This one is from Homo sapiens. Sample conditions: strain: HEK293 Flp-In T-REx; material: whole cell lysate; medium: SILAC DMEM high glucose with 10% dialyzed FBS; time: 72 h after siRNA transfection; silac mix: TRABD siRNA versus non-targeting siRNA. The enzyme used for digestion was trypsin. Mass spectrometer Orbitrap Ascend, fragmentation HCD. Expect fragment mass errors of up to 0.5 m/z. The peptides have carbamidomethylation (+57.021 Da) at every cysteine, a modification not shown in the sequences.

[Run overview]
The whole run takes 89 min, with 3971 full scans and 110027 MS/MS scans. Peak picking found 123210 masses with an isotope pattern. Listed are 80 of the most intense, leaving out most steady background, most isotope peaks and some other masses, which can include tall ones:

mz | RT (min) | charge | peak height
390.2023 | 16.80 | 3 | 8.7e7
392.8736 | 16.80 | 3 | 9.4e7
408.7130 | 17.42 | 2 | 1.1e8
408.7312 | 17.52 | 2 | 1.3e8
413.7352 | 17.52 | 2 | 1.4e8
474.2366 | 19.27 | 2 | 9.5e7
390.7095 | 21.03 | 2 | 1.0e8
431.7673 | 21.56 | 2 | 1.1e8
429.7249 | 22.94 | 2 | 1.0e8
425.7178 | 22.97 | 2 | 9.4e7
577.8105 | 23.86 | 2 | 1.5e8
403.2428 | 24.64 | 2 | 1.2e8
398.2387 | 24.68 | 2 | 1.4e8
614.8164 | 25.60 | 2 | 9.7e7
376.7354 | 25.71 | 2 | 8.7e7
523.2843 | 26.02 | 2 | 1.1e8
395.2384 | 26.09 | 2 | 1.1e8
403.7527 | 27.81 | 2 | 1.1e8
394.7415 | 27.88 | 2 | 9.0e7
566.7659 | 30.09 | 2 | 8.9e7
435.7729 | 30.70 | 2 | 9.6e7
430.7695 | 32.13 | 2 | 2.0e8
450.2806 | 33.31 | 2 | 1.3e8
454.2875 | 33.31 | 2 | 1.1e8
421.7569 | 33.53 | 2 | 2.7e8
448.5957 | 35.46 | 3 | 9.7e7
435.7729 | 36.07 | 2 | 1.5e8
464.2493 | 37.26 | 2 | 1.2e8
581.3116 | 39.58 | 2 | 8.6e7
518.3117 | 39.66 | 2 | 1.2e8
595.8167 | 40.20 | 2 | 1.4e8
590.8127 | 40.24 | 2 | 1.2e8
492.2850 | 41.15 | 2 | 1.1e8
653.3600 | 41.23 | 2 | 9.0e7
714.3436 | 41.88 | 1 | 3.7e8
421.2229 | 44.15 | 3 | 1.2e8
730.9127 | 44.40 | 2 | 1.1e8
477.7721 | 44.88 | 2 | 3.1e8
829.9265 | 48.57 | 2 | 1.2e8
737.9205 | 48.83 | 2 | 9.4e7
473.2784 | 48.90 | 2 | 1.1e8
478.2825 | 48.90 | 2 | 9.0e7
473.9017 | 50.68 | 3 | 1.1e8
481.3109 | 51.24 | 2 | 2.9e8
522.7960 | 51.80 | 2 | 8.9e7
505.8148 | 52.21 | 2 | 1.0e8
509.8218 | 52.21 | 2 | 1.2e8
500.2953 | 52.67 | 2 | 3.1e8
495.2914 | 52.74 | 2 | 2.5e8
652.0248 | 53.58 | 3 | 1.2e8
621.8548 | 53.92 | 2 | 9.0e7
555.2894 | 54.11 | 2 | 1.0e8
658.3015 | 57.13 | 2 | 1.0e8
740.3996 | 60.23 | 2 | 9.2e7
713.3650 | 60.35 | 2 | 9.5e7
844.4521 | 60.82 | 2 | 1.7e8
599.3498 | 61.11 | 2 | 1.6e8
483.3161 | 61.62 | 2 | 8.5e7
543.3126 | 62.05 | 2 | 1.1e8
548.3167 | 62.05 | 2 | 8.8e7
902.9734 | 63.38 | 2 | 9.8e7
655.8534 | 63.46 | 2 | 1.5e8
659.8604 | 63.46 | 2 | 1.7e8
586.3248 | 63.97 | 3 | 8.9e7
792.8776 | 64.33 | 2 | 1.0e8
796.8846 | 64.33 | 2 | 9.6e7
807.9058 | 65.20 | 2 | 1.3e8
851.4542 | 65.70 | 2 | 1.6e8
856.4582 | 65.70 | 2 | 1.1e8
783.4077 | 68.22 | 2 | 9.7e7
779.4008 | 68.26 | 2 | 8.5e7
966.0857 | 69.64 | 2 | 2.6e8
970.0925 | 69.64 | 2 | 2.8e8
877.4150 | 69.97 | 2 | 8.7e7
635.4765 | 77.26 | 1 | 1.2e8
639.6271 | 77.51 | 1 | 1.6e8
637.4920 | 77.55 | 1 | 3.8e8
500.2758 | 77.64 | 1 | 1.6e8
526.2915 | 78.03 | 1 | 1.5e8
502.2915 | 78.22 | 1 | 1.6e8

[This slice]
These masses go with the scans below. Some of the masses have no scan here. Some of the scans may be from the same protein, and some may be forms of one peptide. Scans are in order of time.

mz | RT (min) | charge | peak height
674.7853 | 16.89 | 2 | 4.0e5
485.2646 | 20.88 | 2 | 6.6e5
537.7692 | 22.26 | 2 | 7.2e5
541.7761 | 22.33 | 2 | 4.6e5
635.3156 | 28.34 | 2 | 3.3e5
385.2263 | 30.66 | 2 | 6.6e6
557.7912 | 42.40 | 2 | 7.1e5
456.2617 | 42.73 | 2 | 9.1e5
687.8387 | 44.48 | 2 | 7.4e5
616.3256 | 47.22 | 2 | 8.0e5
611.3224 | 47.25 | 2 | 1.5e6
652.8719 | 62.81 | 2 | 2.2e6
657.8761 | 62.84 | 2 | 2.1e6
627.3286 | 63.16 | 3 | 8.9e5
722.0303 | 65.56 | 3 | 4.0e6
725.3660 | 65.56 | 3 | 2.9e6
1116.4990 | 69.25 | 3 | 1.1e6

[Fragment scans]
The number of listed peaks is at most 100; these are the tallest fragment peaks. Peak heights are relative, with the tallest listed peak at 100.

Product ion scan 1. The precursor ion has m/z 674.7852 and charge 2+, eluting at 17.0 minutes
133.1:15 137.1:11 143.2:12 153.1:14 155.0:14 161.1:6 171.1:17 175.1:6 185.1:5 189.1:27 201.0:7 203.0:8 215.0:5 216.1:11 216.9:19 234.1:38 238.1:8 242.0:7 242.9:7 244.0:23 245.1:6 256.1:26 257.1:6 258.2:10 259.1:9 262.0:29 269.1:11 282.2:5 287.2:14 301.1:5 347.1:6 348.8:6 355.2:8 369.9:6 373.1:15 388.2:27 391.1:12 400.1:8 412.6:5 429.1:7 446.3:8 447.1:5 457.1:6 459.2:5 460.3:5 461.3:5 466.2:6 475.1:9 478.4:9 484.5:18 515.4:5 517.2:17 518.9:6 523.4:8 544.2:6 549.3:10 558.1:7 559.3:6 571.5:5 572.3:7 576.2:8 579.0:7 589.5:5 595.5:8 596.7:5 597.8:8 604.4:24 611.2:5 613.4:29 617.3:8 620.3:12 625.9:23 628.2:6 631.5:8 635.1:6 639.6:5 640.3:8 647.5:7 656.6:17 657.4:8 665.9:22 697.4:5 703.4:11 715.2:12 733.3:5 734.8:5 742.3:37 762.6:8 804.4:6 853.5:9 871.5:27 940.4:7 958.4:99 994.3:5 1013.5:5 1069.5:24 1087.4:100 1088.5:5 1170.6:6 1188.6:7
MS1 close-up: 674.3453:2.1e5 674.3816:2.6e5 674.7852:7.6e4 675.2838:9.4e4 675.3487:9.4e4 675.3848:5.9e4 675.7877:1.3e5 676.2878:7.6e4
Best candidate: CTESEEEEVTK[Label:13C(6)15N(2)] 99%
From: Ubiquitin carboxyl-terminal hydrolase 14 (USP14, P54578)
Labelled peaks: 133.1 (a1), 137.1 (y1-18), 155.0 (y1), 234.1 (a2), 238.1 (y2-18), 244.0 (b2-18), 256.1 (y2), 262.0 (b2), 355.2 (y3), 373.1 (b3-18), 391.1 (b3), 466.2 (y4-18), 484.5 (y4), 613.4 (y5), 665.9 (p-18^2), 742.3 (y6), 871.5 (y7), 940.4 (y8-18), 958.4 (y8), 994.3 (b8), 1069.5 (y9-18), 1087.4 (y9), 1088.5 (y9 iso1), 1170.6 (y10-18), 1188.6 (y10)

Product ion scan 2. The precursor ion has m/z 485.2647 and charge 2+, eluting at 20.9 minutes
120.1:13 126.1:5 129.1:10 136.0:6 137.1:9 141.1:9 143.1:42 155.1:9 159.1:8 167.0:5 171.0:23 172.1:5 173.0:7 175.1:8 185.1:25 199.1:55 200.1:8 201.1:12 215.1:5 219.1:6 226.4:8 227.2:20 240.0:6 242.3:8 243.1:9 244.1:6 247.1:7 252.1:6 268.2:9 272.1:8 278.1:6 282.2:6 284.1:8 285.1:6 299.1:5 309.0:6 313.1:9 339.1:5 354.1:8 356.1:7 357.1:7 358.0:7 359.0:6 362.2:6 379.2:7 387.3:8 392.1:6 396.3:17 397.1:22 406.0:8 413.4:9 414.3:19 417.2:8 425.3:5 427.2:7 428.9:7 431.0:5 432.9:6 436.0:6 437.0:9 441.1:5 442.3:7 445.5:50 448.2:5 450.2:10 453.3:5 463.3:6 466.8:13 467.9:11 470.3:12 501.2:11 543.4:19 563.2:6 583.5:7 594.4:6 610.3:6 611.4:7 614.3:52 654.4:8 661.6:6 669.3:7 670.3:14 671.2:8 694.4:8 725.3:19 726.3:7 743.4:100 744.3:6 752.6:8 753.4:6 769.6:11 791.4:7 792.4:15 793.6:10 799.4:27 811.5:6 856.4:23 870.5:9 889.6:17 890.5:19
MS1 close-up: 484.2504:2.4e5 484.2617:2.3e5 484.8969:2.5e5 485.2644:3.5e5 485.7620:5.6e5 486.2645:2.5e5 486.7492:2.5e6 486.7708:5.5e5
Best candidate: LLEAETQR[Label:13C(6)15N(4)] 99%
From: Epiplakin (EPPK1, P58107)
Labelled peaks: 185.1 (y1), 199.1 (a2), 227.2 (b2), 396.3 (y3-18), 414.3 (y3), 427.2 (b4), 543.4 (y4), 614.3 (y5), 743.4 (y6), 744.3 (y6 iso1), 856.4 (y7)

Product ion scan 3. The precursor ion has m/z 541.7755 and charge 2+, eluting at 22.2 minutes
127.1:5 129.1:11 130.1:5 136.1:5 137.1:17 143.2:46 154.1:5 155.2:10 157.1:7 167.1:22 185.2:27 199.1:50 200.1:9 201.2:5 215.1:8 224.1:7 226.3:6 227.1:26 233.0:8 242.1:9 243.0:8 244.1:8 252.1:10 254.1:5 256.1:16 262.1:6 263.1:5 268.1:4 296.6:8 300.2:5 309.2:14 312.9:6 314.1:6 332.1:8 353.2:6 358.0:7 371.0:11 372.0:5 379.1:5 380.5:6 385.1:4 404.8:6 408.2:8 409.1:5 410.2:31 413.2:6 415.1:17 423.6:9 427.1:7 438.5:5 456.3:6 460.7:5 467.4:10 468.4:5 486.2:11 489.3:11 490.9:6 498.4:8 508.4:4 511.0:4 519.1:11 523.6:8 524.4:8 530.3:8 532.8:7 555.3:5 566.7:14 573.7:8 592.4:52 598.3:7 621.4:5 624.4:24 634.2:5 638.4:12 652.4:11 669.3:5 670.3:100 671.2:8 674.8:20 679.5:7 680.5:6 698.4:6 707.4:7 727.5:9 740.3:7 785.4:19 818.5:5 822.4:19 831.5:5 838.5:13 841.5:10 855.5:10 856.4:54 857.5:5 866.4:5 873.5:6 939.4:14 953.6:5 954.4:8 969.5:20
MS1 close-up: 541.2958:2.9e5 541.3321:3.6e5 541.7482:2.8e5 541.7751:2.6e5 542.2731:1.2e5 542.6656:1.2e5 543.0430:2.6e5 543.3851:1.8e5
Best candidate: ILADPSDDTK[Label:13C(6)15N(2)] 99%
From: Epiplakin (EPPK1, P58107)
Labelled peaks: 137.1 (y1-18), 155.2 (y1), 199.1 (a2), 227.1 (b2), 256.1 (y2), 353.2 (y3-18), 371.0 (y3), 413.2 (b4), 486.2 (y4), 555.3 (y5-18), 670.3 (y6), 671.2 (y6 iso1), 785.4 (y7), 856.4 (y8), 857.5 (y8 iso1), 969.5 (y9)

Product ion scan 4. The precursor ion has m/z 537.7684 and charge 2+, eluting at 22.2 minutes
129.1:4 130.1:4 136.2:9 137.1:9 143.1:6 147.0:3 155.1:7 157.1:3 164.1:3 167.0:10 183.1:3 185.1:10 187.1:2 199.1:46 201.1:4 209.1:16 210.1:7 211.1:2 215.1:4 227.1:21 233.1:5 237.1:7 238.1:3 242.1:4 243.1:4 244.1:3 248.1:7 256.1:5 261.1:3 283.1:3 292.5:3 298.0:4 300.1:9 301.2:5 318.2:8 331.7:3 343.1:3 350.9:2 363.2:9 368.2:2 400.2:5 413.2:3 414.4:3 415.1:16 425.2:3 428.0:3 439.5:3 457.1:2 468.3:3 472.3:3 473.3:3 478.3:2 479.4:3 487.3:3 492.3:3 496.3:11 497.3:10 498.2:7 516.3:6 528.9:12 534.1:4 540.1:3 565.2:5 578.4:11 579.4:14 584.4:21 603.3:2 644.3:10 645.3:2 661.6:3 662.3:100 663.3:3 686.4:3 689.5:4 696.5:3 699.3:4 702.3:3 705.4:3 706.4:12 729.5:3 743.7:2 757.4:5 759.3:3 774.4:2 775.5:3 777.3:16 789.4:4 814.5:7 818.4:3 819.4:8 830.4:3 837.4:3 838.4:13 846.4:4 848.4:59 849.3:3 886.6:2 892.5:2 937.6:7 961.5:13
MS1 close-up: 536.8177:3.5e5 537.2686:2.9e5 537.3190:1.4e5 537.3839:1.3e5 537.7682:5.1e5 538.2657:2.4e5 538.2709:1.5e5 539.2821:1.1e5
Against scan 3, this peptide measures about 8.01 Da lighter. Recurring here: that scan's b2 and b4. Shifted by that mass: that scan's y1 to 147.0, y2 to 248.1, y3 to 363.2, y4 to 478.3, y6 to 662.3.
Best candidate: ILADPSDDTK 99%
From: Epiplakin (EPPK1, P58107)
Labelled peaks: 129.1 (y1-18), 147.0 (y1), 199.1 (a2), 209.1 (b2-18), 227.1 (b2), 248.1 (y2), 363.2 (y3), 413.2 (b4), 478.3 (y4), 492.3 (b5-18), 528.9 (p-18^2), 565.2 (y5), 579.4 (b6-18), 644.3 (y6-18), 662.3 (y6), 663.3 (y6 iso1), 777.3 (y7), 830.4 (y8-18), 848.4 (y8), 849.3 (y8 iso1), 961.5 (y9)

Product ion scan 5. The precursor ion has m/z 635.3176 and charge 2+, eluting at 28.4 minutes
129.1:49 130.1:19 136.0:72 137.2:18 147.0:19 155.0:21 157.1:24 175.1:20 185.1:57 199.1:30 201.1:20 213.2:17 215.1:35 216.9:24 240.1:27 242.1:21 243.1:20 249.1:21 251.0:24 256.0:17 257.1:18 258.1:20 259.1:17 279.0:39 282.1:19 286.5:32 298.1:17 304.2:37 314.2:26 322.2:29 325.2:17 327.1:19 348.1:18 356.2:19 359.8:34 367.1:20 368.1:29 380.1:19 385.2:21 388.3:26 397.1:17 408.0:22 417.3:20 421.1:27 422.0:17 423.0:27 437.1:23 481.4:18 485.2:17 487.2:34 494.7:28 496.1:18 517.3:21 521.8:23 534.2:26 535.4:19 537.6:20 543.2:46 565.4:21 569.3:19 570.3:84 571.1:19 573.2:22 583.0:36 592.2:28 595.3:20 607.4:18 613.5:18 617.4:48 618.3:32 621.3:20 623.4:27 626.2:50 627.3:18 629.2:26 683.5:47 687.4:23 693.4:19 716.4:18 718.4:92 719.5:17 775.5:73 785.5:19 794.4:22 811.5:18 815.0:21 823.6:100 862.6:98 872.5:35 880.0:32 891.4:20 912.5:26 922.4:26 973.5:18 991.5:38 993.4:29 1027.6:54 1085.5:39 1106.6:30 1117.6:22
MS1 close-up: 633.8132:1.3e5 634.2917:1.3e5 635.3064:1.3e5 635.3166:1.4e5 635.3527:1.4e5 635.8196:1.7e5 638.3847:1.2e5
Best candidate: ELSEQLGQAER[Label:13C(6)15N(4)] 99%
From: Epiplakin (EPPK1, P58107)
Labelled peaks: 185.1 (y1), 215.1 (a2), 243.1 (b2), 314.2 (y2), 385.2 (y3), 569.3 (b5-18), 570.3 (y5), 571.1 (y5 iso1), 626.2 (p-18^2), 683.5 (y6), 794.4 (y7-17), 811.5 (y7), 1027.6 (y9), 1085.5 (b10)

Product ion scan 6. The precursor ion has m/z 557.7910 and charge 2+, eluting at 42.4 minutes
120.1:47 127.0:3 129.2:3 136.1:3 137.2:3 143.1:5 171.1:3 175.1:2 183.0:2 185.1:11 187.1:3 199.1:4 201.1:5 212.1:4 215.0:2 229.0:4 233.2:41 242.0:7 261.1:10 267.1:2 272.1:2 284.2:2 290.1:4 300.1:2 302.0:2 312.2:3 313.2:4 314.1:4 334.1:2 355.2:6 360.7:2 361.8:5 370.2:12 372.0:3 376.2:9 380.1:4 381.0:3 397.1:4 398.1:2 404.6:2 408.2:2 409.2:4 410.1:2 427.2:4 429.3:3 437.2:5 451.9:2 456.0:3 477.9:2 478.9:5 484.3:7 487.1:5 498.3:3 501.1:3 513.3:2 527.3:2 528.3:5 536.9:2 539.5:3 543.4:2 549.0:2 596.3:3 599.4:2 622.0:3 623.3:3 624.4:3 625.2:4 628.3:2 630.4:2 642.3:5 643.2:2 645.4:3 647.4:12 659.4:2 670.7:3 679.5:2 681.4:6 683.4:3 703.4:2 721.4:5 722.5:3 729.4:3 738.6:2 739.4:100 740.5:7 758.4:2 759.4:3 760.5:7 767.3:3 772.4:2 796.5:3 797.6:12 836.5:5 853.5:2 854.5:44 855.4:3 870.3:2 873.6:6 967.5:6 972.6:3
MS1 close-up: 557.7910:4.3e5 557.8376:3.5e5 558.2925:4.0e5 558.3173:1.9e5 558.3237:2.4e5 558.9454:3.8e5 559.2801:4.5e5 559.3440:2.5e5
Best candidate: FLDPNTLER[Label:13C(6)15N(4)] 99%
From: Epiplakin (EPPK1, P58107)
Labelled peaks: 185.1 (y1), 233.2 (a2), 261.1 (b2), 370.2 (y6^2), 376.2 (b3), 409.2 (y3-18), 427.2 (y3), 528.3 (y4), 642.3 (y5), 643.2 (y5 iso1), 721.4 (y6-18), 722.5 (y6-18 iso1), 739.4 (y6), 740.5 (y6 iso1), 854.5 (y7), 855.4 (y7 iso1), 967.5 (y8)

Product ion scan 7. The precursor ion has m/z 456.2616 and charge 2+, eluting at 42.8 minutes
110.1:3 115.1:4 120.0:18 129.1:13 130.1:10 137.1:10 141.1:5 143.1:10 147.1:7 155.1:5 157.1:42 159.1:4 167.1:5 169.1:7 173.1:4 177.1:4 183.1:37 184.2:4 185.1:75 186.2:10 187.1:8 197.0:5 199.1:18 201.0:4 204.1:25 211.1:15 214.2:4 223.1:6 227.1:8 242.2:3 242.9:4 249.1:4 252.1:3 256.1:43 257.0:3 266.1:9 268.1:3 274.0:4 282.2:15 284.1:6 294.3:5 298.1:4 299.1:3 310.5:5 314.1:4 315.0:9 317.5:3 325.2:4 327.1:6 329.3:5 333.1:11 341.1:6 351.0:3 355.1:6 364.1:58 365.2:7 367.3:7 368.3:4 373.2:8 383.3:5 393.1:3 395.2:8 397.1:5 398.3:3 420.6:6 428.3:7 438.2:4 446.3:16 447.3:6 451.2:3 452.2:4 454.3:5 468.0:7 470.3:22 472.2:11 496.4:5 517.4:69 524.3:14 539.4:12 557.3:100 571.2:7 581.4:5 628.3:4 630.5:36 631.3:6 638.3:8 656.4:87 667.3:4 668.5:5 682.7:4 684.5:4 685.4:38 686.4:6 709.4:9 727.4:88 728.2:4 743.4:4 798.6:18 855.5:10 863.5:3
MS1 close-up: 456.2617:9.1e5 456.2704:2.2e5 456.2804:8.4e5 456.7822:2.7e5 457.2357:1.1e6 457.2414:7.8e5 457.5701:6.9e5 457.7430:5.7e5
Best candidate: LAAVDVSAR[Label:13C(6)15N(4)] 90%
From: Epiplakin (EPPK1, P58107)
Labelled peaks: 157.1 (a2), 185.1 (y1 or b2), 256.1 (y2 or b3), 364.1 (y7^2), 470.3 (b5), 539.4 (y5-18), 557.3 (y5), 656.4 (y6), 709.4 (b8-18 or y7-18), 727.4 (y7), 798.6 (y8)

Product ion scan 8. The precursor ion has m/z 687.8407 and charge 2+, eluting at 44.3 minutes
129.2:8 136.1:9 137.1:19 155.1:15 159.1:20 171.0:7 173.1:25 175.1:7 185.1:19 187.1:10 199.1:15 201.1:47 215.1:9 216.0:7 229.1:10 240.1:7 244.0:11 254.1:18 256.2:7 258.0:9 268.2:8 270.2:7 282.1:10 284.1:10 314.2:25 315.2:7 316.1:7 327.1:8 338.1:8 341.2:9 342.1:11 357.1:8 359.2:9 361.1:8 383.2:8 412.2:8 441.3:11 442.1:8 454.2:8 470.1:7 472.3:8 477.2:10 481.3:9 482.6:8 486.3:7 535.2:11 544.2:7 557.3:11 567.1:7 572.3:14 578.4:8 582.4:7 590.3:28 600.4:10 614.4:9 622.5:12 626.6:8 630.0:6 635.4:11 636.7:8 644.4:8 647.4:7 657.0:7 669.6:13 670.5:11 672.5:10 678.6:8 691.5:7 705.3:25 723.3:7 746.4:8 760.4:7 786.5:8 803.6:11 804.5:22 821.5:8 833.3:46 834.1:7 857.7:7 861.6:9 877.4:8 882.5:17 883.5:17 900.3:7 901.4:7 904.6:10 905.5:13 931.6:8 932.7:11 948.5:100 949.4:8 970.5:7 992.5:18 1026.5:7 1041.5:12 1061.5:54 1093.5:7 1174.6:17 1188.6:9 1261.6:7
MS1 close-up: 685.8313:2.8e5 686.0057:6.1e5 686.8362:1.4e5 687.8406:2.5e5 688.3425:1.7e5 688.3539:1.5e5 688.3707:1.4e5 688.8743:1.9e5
Best candidate: AEIIDQDLYER[Label:13C(6)15N(4)] 99%
From: Epiplakin (EPPK1, P58107)
Labelled peaks: 136.1 (imm Y), 173.1 (a2), 185.1 (y1), 201.1 (b2), 314.2 (y2 or b3), 477.2 (y3), 572.3 (y4-18), 590.3 (y4), 705.3 (y5), 833.3 (y6), 948.5 (y7), 949.4 (y7 iso1), 1061.5 (y8), 1174.6 (y9)

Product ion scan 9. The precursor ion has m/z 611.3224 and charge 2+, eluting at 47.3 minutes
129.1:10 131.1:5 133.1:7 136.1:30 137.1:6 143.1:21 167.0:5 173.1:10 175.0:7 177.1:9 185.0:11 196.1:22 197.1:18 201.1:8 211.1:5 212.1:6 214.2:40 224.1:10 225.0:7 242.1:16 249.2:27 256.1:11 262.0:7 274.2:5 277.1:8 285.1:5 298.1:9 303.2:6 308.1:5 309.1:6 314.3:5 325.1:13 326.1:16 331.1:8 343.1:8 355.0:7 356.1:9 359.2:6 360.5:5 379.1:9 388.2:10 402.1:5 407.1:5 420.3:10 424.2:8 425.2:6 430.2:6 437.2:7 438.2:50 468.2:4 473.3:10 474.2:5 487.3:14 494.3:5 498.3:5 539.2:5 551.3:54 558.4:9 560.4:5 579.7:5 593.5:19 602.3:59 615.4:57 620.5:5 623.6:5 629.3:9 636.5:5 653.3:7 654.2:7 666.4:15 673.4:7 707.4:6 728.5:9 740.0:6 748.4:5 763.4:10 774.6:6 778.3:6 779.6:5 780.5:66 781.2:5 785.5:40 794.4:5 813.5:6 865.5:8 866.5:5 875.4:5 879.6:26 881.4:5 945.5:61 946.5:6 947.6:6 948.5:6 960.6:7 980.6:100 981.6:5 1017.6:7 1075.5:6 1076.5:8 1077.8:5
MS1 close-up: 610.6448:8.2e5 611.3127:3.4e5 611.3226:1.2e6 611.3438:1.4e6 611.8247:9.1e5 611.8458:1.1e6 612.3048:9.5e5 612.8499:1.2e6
Best candidate: YLCGLGAVGGVR 99%
From: Epiplakin (EPPK1, P58107)
Labelled peaks: 175.0 (y1), 249.2 (a2), 256.1 (y2-18), 274.2 (y2), 314.3 (y3-17), 331.1 (y3), 388.2 (y4), 437.2 (b3), 473.3 (y10^2), 487.3 (y5), 494.3 (b4), 558.4 (y6), 602.3 (p-18^2), 615.4 (y7), 707.4 (a7), 728.5 (y8), 785.5 (y9), 945.5 (y10), 946.5 (y10 iso1)

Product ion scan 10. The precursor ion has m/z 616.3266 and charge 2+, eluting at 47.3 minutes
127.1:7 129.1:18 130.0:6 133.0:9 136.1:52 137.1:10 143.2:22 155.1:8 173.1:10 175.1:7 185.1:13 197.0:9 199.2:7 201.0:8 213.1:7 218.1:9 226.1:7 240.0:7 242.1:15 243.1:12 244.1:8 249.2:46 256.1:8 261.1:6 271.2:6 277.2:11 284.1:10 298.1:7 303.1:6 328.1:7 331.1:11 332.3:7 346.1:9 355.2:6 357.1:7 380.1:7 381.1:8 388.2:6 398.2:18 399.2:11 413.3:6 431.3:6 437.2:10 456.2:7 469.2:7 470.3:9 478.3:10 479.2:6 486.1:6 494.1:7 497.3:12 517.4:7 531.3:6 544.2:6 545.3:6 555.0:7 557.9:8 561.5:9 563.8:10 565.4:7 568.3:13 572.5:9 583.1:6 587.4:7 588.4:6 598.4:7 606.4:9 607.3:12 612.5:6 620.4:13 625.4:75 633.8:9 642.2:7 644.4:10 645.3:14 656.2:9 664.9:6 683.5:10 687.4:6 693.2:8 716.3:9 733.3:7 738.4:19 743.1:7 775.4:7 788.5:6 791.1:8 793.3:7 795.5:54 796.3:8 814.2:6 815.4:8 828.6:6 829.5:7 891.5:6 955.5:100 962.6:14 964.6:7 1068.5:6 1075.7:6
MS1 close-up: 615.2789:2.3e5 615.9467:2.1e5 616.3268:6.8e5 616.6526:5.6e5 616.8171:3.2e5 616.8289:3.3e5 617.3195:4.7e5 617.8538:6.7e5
Relative to scan 9, this peptide measures about 10.01 Da heavier. Shared peaks include scan 9's b3 and b4. Shifted by that mass: that scan's y1 to 185.1, y2 to 284.1, y4 to 398.2, y5 to 497.3, y6 to 568.3.
Best candidate: YLCGLGAVGGVR[Label:13C(6)15N(4)] 99%
From: Epiplakin (EPPK1, P58107)
Labelled peaks: 185.1 (y1), 249.2 (a2), 277.2 (b2), 284.1 (y2), 381.1 (y4-17), 398.2 (y4), 437.2 (b3), 478.3 (y10^2), 494.1 (b4), 497.3 (y5), 568.3 (y6), 607.3 (b5), 625.4 (y7), 738.4 (y8), 795.5 (y9), 796.3 (y9 iso1), 891.5 (b9), 955.5 (y10), 1068.5 (y11)

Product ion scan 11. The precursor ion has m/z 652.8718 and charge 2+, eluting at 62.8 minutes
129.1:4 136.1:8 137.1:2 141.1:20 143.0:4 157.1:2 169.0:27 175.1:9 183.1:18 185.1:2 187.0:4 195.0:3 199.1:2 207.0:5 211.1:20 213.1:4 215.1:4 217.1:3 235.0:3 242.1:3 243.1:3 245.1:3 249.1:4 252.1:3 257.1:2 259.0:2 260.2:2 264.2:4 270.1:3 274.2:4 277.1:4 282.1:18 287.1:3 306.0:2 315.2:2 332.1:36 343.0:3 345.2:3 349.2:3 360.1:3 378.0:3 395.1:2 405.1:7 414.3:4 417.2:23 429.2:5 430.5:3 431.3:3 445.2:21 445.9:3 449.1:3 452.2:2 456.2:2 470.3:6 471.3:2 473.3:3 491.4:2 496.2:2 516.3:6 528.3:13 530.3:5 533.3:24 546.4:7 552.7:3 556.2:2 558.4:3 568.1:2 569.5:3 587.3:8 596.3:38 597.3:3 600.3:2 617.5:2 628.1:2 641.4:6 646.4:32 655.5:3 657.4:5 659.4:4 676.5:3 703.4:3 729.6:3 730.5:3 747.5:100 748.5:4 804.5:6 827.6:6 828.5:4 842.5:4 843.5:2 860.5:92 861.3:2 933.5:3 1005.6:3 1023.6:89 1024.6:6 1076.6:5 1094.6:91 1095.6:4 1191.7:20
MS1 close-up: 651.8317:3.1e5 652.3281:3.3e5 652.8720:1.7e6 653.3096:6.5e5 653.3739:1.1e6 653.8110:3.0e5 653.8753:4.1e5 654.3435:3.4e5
Best candidate: LPAYLTIQMVR 99%
From: Ubiquitin carboxyl-terminal hydrolase 14 (USP14, P54578)
Labelled peaks: 136.1 (imm Y), 157.1 (y1-18), 175.1 (y1), 183.1 (a2), 211.1 (b2), 257.1 (y2-17), 264.2 (b3-18), 274.2 (y2), 282.1 (b3), 405.1 (y3), 417.2 (a4), 445.2 (b4), 516.3 (y4-17), 533.3 (y4), 558.4 (b5), 596.3 (y10^2), 641.4 (b6-18), 646.4 (y5), 659.4 (b6), 747.5 (y6), 748.5 (y6 iso1), 842.5 (y7-18), 860.5 (y7), 1005.6 (y8-18), 1023.6 (y8), 1024.6 (y8 iso1), 1076.6 (y9-18), 1094.6 (y9), 1095.6 (y9 iso1), 1191.7 (y10)

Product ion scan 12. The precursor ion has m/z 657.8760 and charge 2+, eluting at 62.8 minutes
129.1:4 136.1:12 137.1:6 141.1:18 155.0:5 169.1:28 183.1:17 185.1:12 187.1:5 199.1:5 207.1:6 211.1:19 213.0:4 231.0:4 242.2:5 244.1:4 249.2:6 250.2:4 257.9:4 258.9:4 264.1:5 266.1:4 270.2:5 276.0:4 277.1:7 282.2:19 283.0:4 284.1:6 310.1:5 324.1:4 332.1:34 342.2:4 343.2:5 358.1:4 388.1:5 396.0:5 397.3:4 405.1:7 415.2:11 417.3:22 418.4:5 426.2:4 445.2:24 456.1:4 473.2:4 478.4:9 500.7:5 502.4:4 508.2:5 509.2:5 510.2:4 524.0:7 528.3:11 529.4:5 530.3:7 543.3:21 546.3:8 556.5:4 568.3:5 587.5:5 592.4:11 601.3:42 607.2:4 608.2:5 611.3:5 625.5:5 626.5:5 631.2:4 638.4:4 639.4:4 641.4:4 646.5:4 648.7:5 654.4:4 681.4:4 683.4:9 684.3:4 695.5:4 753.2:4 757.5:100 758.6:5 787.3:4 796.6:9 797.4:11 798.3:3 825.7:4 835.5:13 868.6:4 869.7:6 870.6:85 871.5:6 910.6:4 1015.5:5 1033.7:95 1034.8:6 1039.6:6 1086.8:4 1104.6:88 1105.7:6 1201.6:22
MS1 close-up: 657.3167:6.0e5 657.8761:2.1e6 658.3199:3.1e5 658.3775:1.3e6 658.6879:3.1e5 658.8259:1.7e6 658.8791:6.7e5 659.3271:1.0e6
Against scan 11, the neutral mass is about 10.01 Da heavier. Shared peaks include scan 11's b2, b3 and b4. Moved by the same mass: scan 11's y1 to 185.1, y2 to 284.1, y3 to 415.2, y4 to 543.3, y6 to 757.5.
Best candidate: LPAYLTIQMVR[Label:13C(6)15N(4)] 99%
From: Ubiquitin carboxyl-terminal hydrolase 14 (USP14, P54578)
Labelled peaks: 136.1 (imm Y), 183.1 (a2), 185.1 (y1), 211.1 (b2), 264.1 (b3-18), 266.1 (y2-18), 282.2 (b3), 284.1 (y2), 397.3 (y3-18), 415.2 (y3), 417.3 (a4), 445.2 (b4), 543.3 (y4), 592.4 (y10-18^2), 601.3 (y10^2), 638.4 (y5-18), 639.4 (y5-17), 641.4 (b6-18), 757.5 (y6), 758.6 (y6 iso1), 870.6 (y7), 871.5 (y7 iso1), 1015.5 (y8-18), 1033.7 (y8), 1034.8 (y8 iso1), 1104.6 (y9), 1105.7 (y9 iso1), 1201.6 (y10)

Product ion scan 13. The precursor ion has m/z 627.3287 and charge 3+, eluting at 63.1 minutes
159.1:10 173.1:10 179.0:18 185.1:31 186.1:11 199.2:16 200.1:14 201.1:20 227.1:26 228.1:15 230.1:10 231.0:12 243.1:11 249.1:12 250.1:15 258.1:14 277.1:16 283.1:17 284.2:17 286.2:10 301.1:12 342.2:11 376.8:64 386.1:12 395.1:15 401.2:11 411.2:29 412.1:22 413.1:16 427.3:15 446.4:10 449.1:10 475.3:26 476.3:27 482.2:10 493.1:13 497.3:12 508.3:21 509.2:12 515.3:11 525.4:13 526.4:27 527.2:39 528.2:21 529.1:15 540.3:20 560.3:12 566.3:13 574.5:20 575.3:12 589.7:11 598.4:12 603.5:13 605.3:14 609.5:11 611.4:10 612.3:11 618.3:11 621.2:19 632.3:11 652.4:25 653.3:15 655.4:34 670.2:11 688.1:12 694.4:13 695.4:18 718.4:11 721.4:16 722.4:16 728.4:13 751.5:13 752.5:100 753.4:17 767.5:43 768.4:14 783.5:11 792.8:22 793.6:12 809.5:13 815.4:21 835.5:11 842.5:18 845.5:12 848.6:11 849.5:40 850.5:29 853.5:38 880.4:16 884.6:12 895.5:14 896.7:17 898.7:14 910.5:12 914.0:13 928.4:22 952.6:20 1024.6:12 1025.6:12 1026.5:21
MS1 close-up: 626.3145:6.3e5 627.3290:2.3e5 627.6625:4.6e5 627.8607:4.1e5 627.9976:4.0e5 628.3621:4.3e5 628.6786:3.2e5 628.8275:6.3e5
Best candidate: FDDDK[Label:13C(6)15N(2)]VSIVTPEDILR[Label:13C(6)15N(4)] 99%
From: Ubiquitin carboxyl-terminal hydrolase 14 (USP14, P54578)
Labelled peaks: 185.1 (y1), 376.8 (y6^2), 411.2 (y3), 493.1 (b4), 526.4 (y4), 655.4 (y5), 694.4 (y12^2), 728.4 (b6), 752.5 (y6), 753.4 (y6 iso1), 809.5 (y14^2), 815.4 (b7), 835.5 (y7-18), 848.6 (b15^2), 853.5 (y7), 928.4 (b8), 952.6 (y8)

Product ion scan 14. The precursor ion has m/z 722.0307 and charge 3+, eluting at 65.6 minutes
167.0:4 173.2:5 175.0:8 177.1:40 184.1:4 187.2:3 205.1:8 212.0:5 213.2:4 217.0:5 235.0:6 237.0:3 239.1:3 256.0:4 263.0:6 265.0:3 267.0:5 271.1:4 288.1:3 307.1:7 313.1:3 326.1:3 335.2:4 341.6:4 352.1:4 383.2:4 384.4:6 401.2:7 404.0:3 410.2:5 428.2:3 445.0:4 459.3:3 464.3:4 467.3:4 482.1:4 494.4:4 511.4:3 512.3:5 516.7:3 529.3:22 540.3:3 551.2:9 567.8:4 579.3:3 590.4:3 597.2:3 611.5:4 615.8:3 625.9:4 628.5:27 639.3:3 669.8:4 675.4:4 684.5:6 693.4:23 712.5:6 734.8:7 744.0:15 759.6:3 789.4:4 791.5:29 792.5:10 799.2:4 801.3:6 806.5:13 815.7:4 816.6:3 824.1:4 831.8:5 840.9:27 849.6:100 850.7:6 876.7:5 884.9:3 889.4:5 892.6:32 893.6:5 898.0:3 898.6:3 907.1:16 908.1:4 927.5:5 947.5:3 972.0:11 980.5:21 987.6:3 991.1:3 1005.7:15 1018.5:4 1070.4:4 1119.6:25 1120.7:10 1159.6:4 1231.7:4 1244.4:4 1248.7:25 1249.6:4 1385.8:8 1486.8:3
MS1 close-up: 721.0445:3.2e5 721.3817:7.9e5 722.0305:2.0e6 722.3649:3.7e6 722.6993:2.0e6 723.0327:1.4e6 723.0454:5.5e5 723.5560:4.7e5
Best candidate: GFFDPNTHENLTYVQLLR 99%
From: Epiplakin (EPPK1, P58107)
Labelled peaks: 177.1 (a2), 205.1 (b2), 288.1 (y2), 352.1 (b3), 401.2 (y3), 467.3 (b4), 511.4 (y4-18), 529.3 (y4), 628.5 (y5), 693.4 (y11^2), 744.0 (y12^2), 791.5 (y6), 792.5 (y6 iso1), 840.9 (y14-17^2 or y14-18^2), 849.6 (y14^2), 892.6 (y7), 893.6 (y7 iso1), 907.1 (y15^2), 980.5 (y16^2), 987.6 (y8-18), 1005.7 (y8), 1119.6 (y9), 1120.7 (y9 iso1), 1159.6 (b10), 1248.7 (y10), 1249.6 (y10 iso1), 1385.8 (y11), 1486.8 (y12)

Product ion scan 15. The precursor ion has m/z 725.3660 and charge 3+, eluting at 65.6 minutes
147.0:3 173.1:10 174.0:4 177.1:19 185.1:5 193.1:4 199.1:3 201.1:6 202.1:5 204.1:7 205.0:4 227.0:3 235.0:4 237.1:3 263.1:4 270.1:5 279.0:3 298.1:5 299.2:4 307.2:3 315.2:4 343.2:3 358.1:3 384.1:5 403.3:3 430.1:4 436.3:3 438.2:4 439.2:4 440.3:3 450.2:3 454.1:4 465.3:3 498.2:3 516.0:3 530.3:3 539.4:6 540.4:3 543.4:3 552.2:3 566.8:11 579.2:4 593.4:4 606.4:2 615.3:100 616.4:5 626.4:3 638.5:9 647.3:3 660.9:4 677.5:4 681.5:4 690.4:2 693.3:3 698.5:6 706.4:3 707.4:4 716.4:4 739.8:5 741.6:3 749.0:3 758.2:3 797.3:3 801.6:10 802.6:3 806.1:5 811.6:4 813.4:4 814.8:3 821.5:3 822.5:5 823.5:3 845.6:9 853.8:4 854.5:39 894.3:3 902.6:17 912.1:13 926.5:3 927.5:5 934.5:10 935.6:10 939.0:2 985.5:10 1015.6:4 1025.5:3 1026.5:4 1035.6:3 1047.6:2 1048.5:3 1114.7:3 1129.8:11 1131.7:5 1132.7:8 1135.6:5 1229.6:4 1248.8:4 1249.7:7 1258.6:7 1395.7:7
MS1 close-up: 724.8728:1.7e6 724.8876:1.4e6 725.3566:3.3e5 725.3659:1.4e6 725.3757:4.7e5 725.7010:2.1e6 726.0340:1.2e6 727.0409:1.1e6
Compared with scan 14, this peptide measures about 10.01 Da heavier. Shifted by that mass: that scan's y4 to 539.4, y5 to 638.5, y6 to 801.6, y7 to 902.6, y8 to 1015.6.
Best candidate: GFFDPNTHENLTYVQLLR[Label:13C(6)15N(4)] 99%
From: Epiplakin (EPPK1, P58107)
Labelled peaks: 185.1 (y1), 539.4 (y4), 540.4 (y4 iso1), 638.5 (y5), 698.5 (y11^2), 749.0 (y12^2), 801.6 (y6), 802.6 (y6 iso1), 806.1 (y13^2), 845.6 (y14-18^2), 854.5 (y14^2), 902.6 (y7), 912.1 (y15^2), 939.0 (b16^2), 985.5 (y16^2), 1015.6 (y8), 1129.8 (y9)

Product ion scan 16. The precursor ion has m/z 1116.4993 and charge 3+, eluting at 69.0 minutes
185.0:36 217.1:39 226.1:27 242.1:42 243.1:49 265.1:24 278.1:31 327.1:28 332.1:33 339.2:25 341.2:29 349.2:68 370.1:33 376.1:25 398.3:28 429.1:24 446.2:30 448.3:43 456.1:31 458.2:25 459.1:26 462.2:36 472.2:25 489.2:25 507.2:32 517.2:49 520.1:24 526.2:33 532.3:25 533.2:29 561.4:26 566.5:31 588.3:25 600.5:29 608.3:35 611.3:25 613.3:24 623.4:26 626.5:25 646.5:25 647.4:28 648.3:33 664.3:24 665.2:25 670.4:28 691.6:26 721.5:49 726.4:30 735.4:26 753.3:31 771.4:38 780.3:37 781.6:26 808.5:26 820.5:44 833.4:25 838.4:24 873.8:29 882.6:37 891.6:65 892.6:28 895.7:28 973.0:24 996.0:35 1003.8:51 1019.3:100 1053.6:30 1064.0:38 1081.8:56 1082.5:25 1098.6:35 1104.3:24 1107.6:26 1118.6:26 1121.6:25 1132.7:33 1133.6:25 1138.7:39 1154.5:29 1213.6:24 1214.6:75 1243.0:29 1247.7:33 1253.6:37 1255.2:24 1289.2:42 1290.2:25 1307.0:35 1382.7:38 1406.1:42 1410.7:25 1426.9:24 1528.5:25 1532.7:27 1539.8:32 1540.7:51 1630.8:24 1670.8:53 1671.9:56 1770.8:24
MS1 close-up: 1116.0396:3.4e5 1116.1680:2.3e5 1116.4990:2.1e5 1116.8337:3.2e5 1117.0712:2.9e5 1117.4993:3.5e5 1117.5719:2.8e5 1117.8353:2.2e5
Best candidate: YEPFSFADDIGSNNCGYYDLQAVLTHQGR[Label:13C(6)15N(4)] 99%
From: Ubiquitin carboxyl-terminal hydrolase 14 (USP14, P54578)
Labelled peaks: 185.0 (y1), 242.1 (y2), 265.1 (a2), 370.1 (y3), 446.2 (y8^2), 507.2 (y4), 608.3 (y5), 721.5 (y6), 771.4 (b6), 820.5 (y7), 891.6 (y8), 892.6 (y8 iso1), 1019.3 (y27^3 or y9), 1053.6 (y18^2), 1081.8 (y19^2), 1132.7 (y10), 1133.6 (y10 iso1), 1138.7 (y20^2), 1247.7 (y11), 1253.6 (y22^2), 1289.2 (y23^2), 1406.1 (y25^2), 1410.7 (y12), 1528.5 (y27^2), 1630.8 (y14)

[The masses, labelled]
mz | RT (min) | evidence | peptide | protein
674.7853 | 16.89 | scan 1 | CTESEEEEVTK[Label:13C(6)15N(2)] | USP14
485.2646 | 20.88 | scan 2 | LLEAETQR[Label:13C(6)15N(4)] | EPPK1
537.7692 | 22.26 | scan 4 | ILADPSDDTK | EPPK1
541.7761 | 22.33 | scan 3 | ILADPSDDTK[Label:13C(6)15N(2)] | EPPK1
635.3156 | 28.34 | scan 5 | ELSEQLGQAER[Label:13C(6)15N(4)] | EPPK1
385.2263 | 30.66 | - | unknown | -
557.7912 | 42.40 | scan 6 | FLDPNTLER[Label:13C(6)15N(4)] | EPPK1
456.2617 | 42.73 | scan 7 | LAAVDVSAR[Label:13C(6)15N(4)] | EPPK1
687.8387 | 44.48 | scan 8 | AEIIDQDLYER[Label:13C(6)15N(4)] | EPPK1
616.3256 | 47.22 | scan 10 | YLCGLGAVGGVR[Label:13C(6)15N(4)] | EPPK1
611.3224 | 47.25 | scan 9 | YLCGLGAVGGVR | EPPK1
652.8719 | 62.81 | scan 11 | LPAYLTIQMVR | USP14
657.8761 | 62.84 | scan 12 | LPAYLTIQMVR[Label:13C(6)15N(4)] | USP14
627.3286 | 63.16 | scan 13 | FDDDK[Label:13C(6)15N(2)]VSIVTPEDILR[Label:13C(6)15N(4)] | USP14
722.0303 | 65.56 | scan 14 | GFFDPNTHENLTYVQLLR | EPPK1
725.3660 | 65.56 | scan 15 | GFFDPNTHENLTYVQLLR[Label:13C(6)15N(4)] | EPPK1
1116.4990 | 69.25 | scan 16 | YEPFSFADDIGSNNCGYYDLQAVLTHQGR[Label:13C(6)15N(4)] | USP14

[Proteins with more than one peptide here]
- Scans 1, 11, 12, 13 and 16: 4 peptides of Ubiquitin carboxyl-terminal hydrolase 14 (USP14, P54578). These scans cover residues 257-267, 320-330, 401-429 and 450-465 of its 494 residues.
- Scans 2, 3, 4, 5, 6, 7, 8, 9, 10, 14 and 15: 8 peptides of Epiplakin (EPPK1, P58107). These scans cover residues 200-208, 266-274, 575-585, 867-874, 925-936, 1312-1322, 1717-1726 and 2385-2402 of its 5088 residues.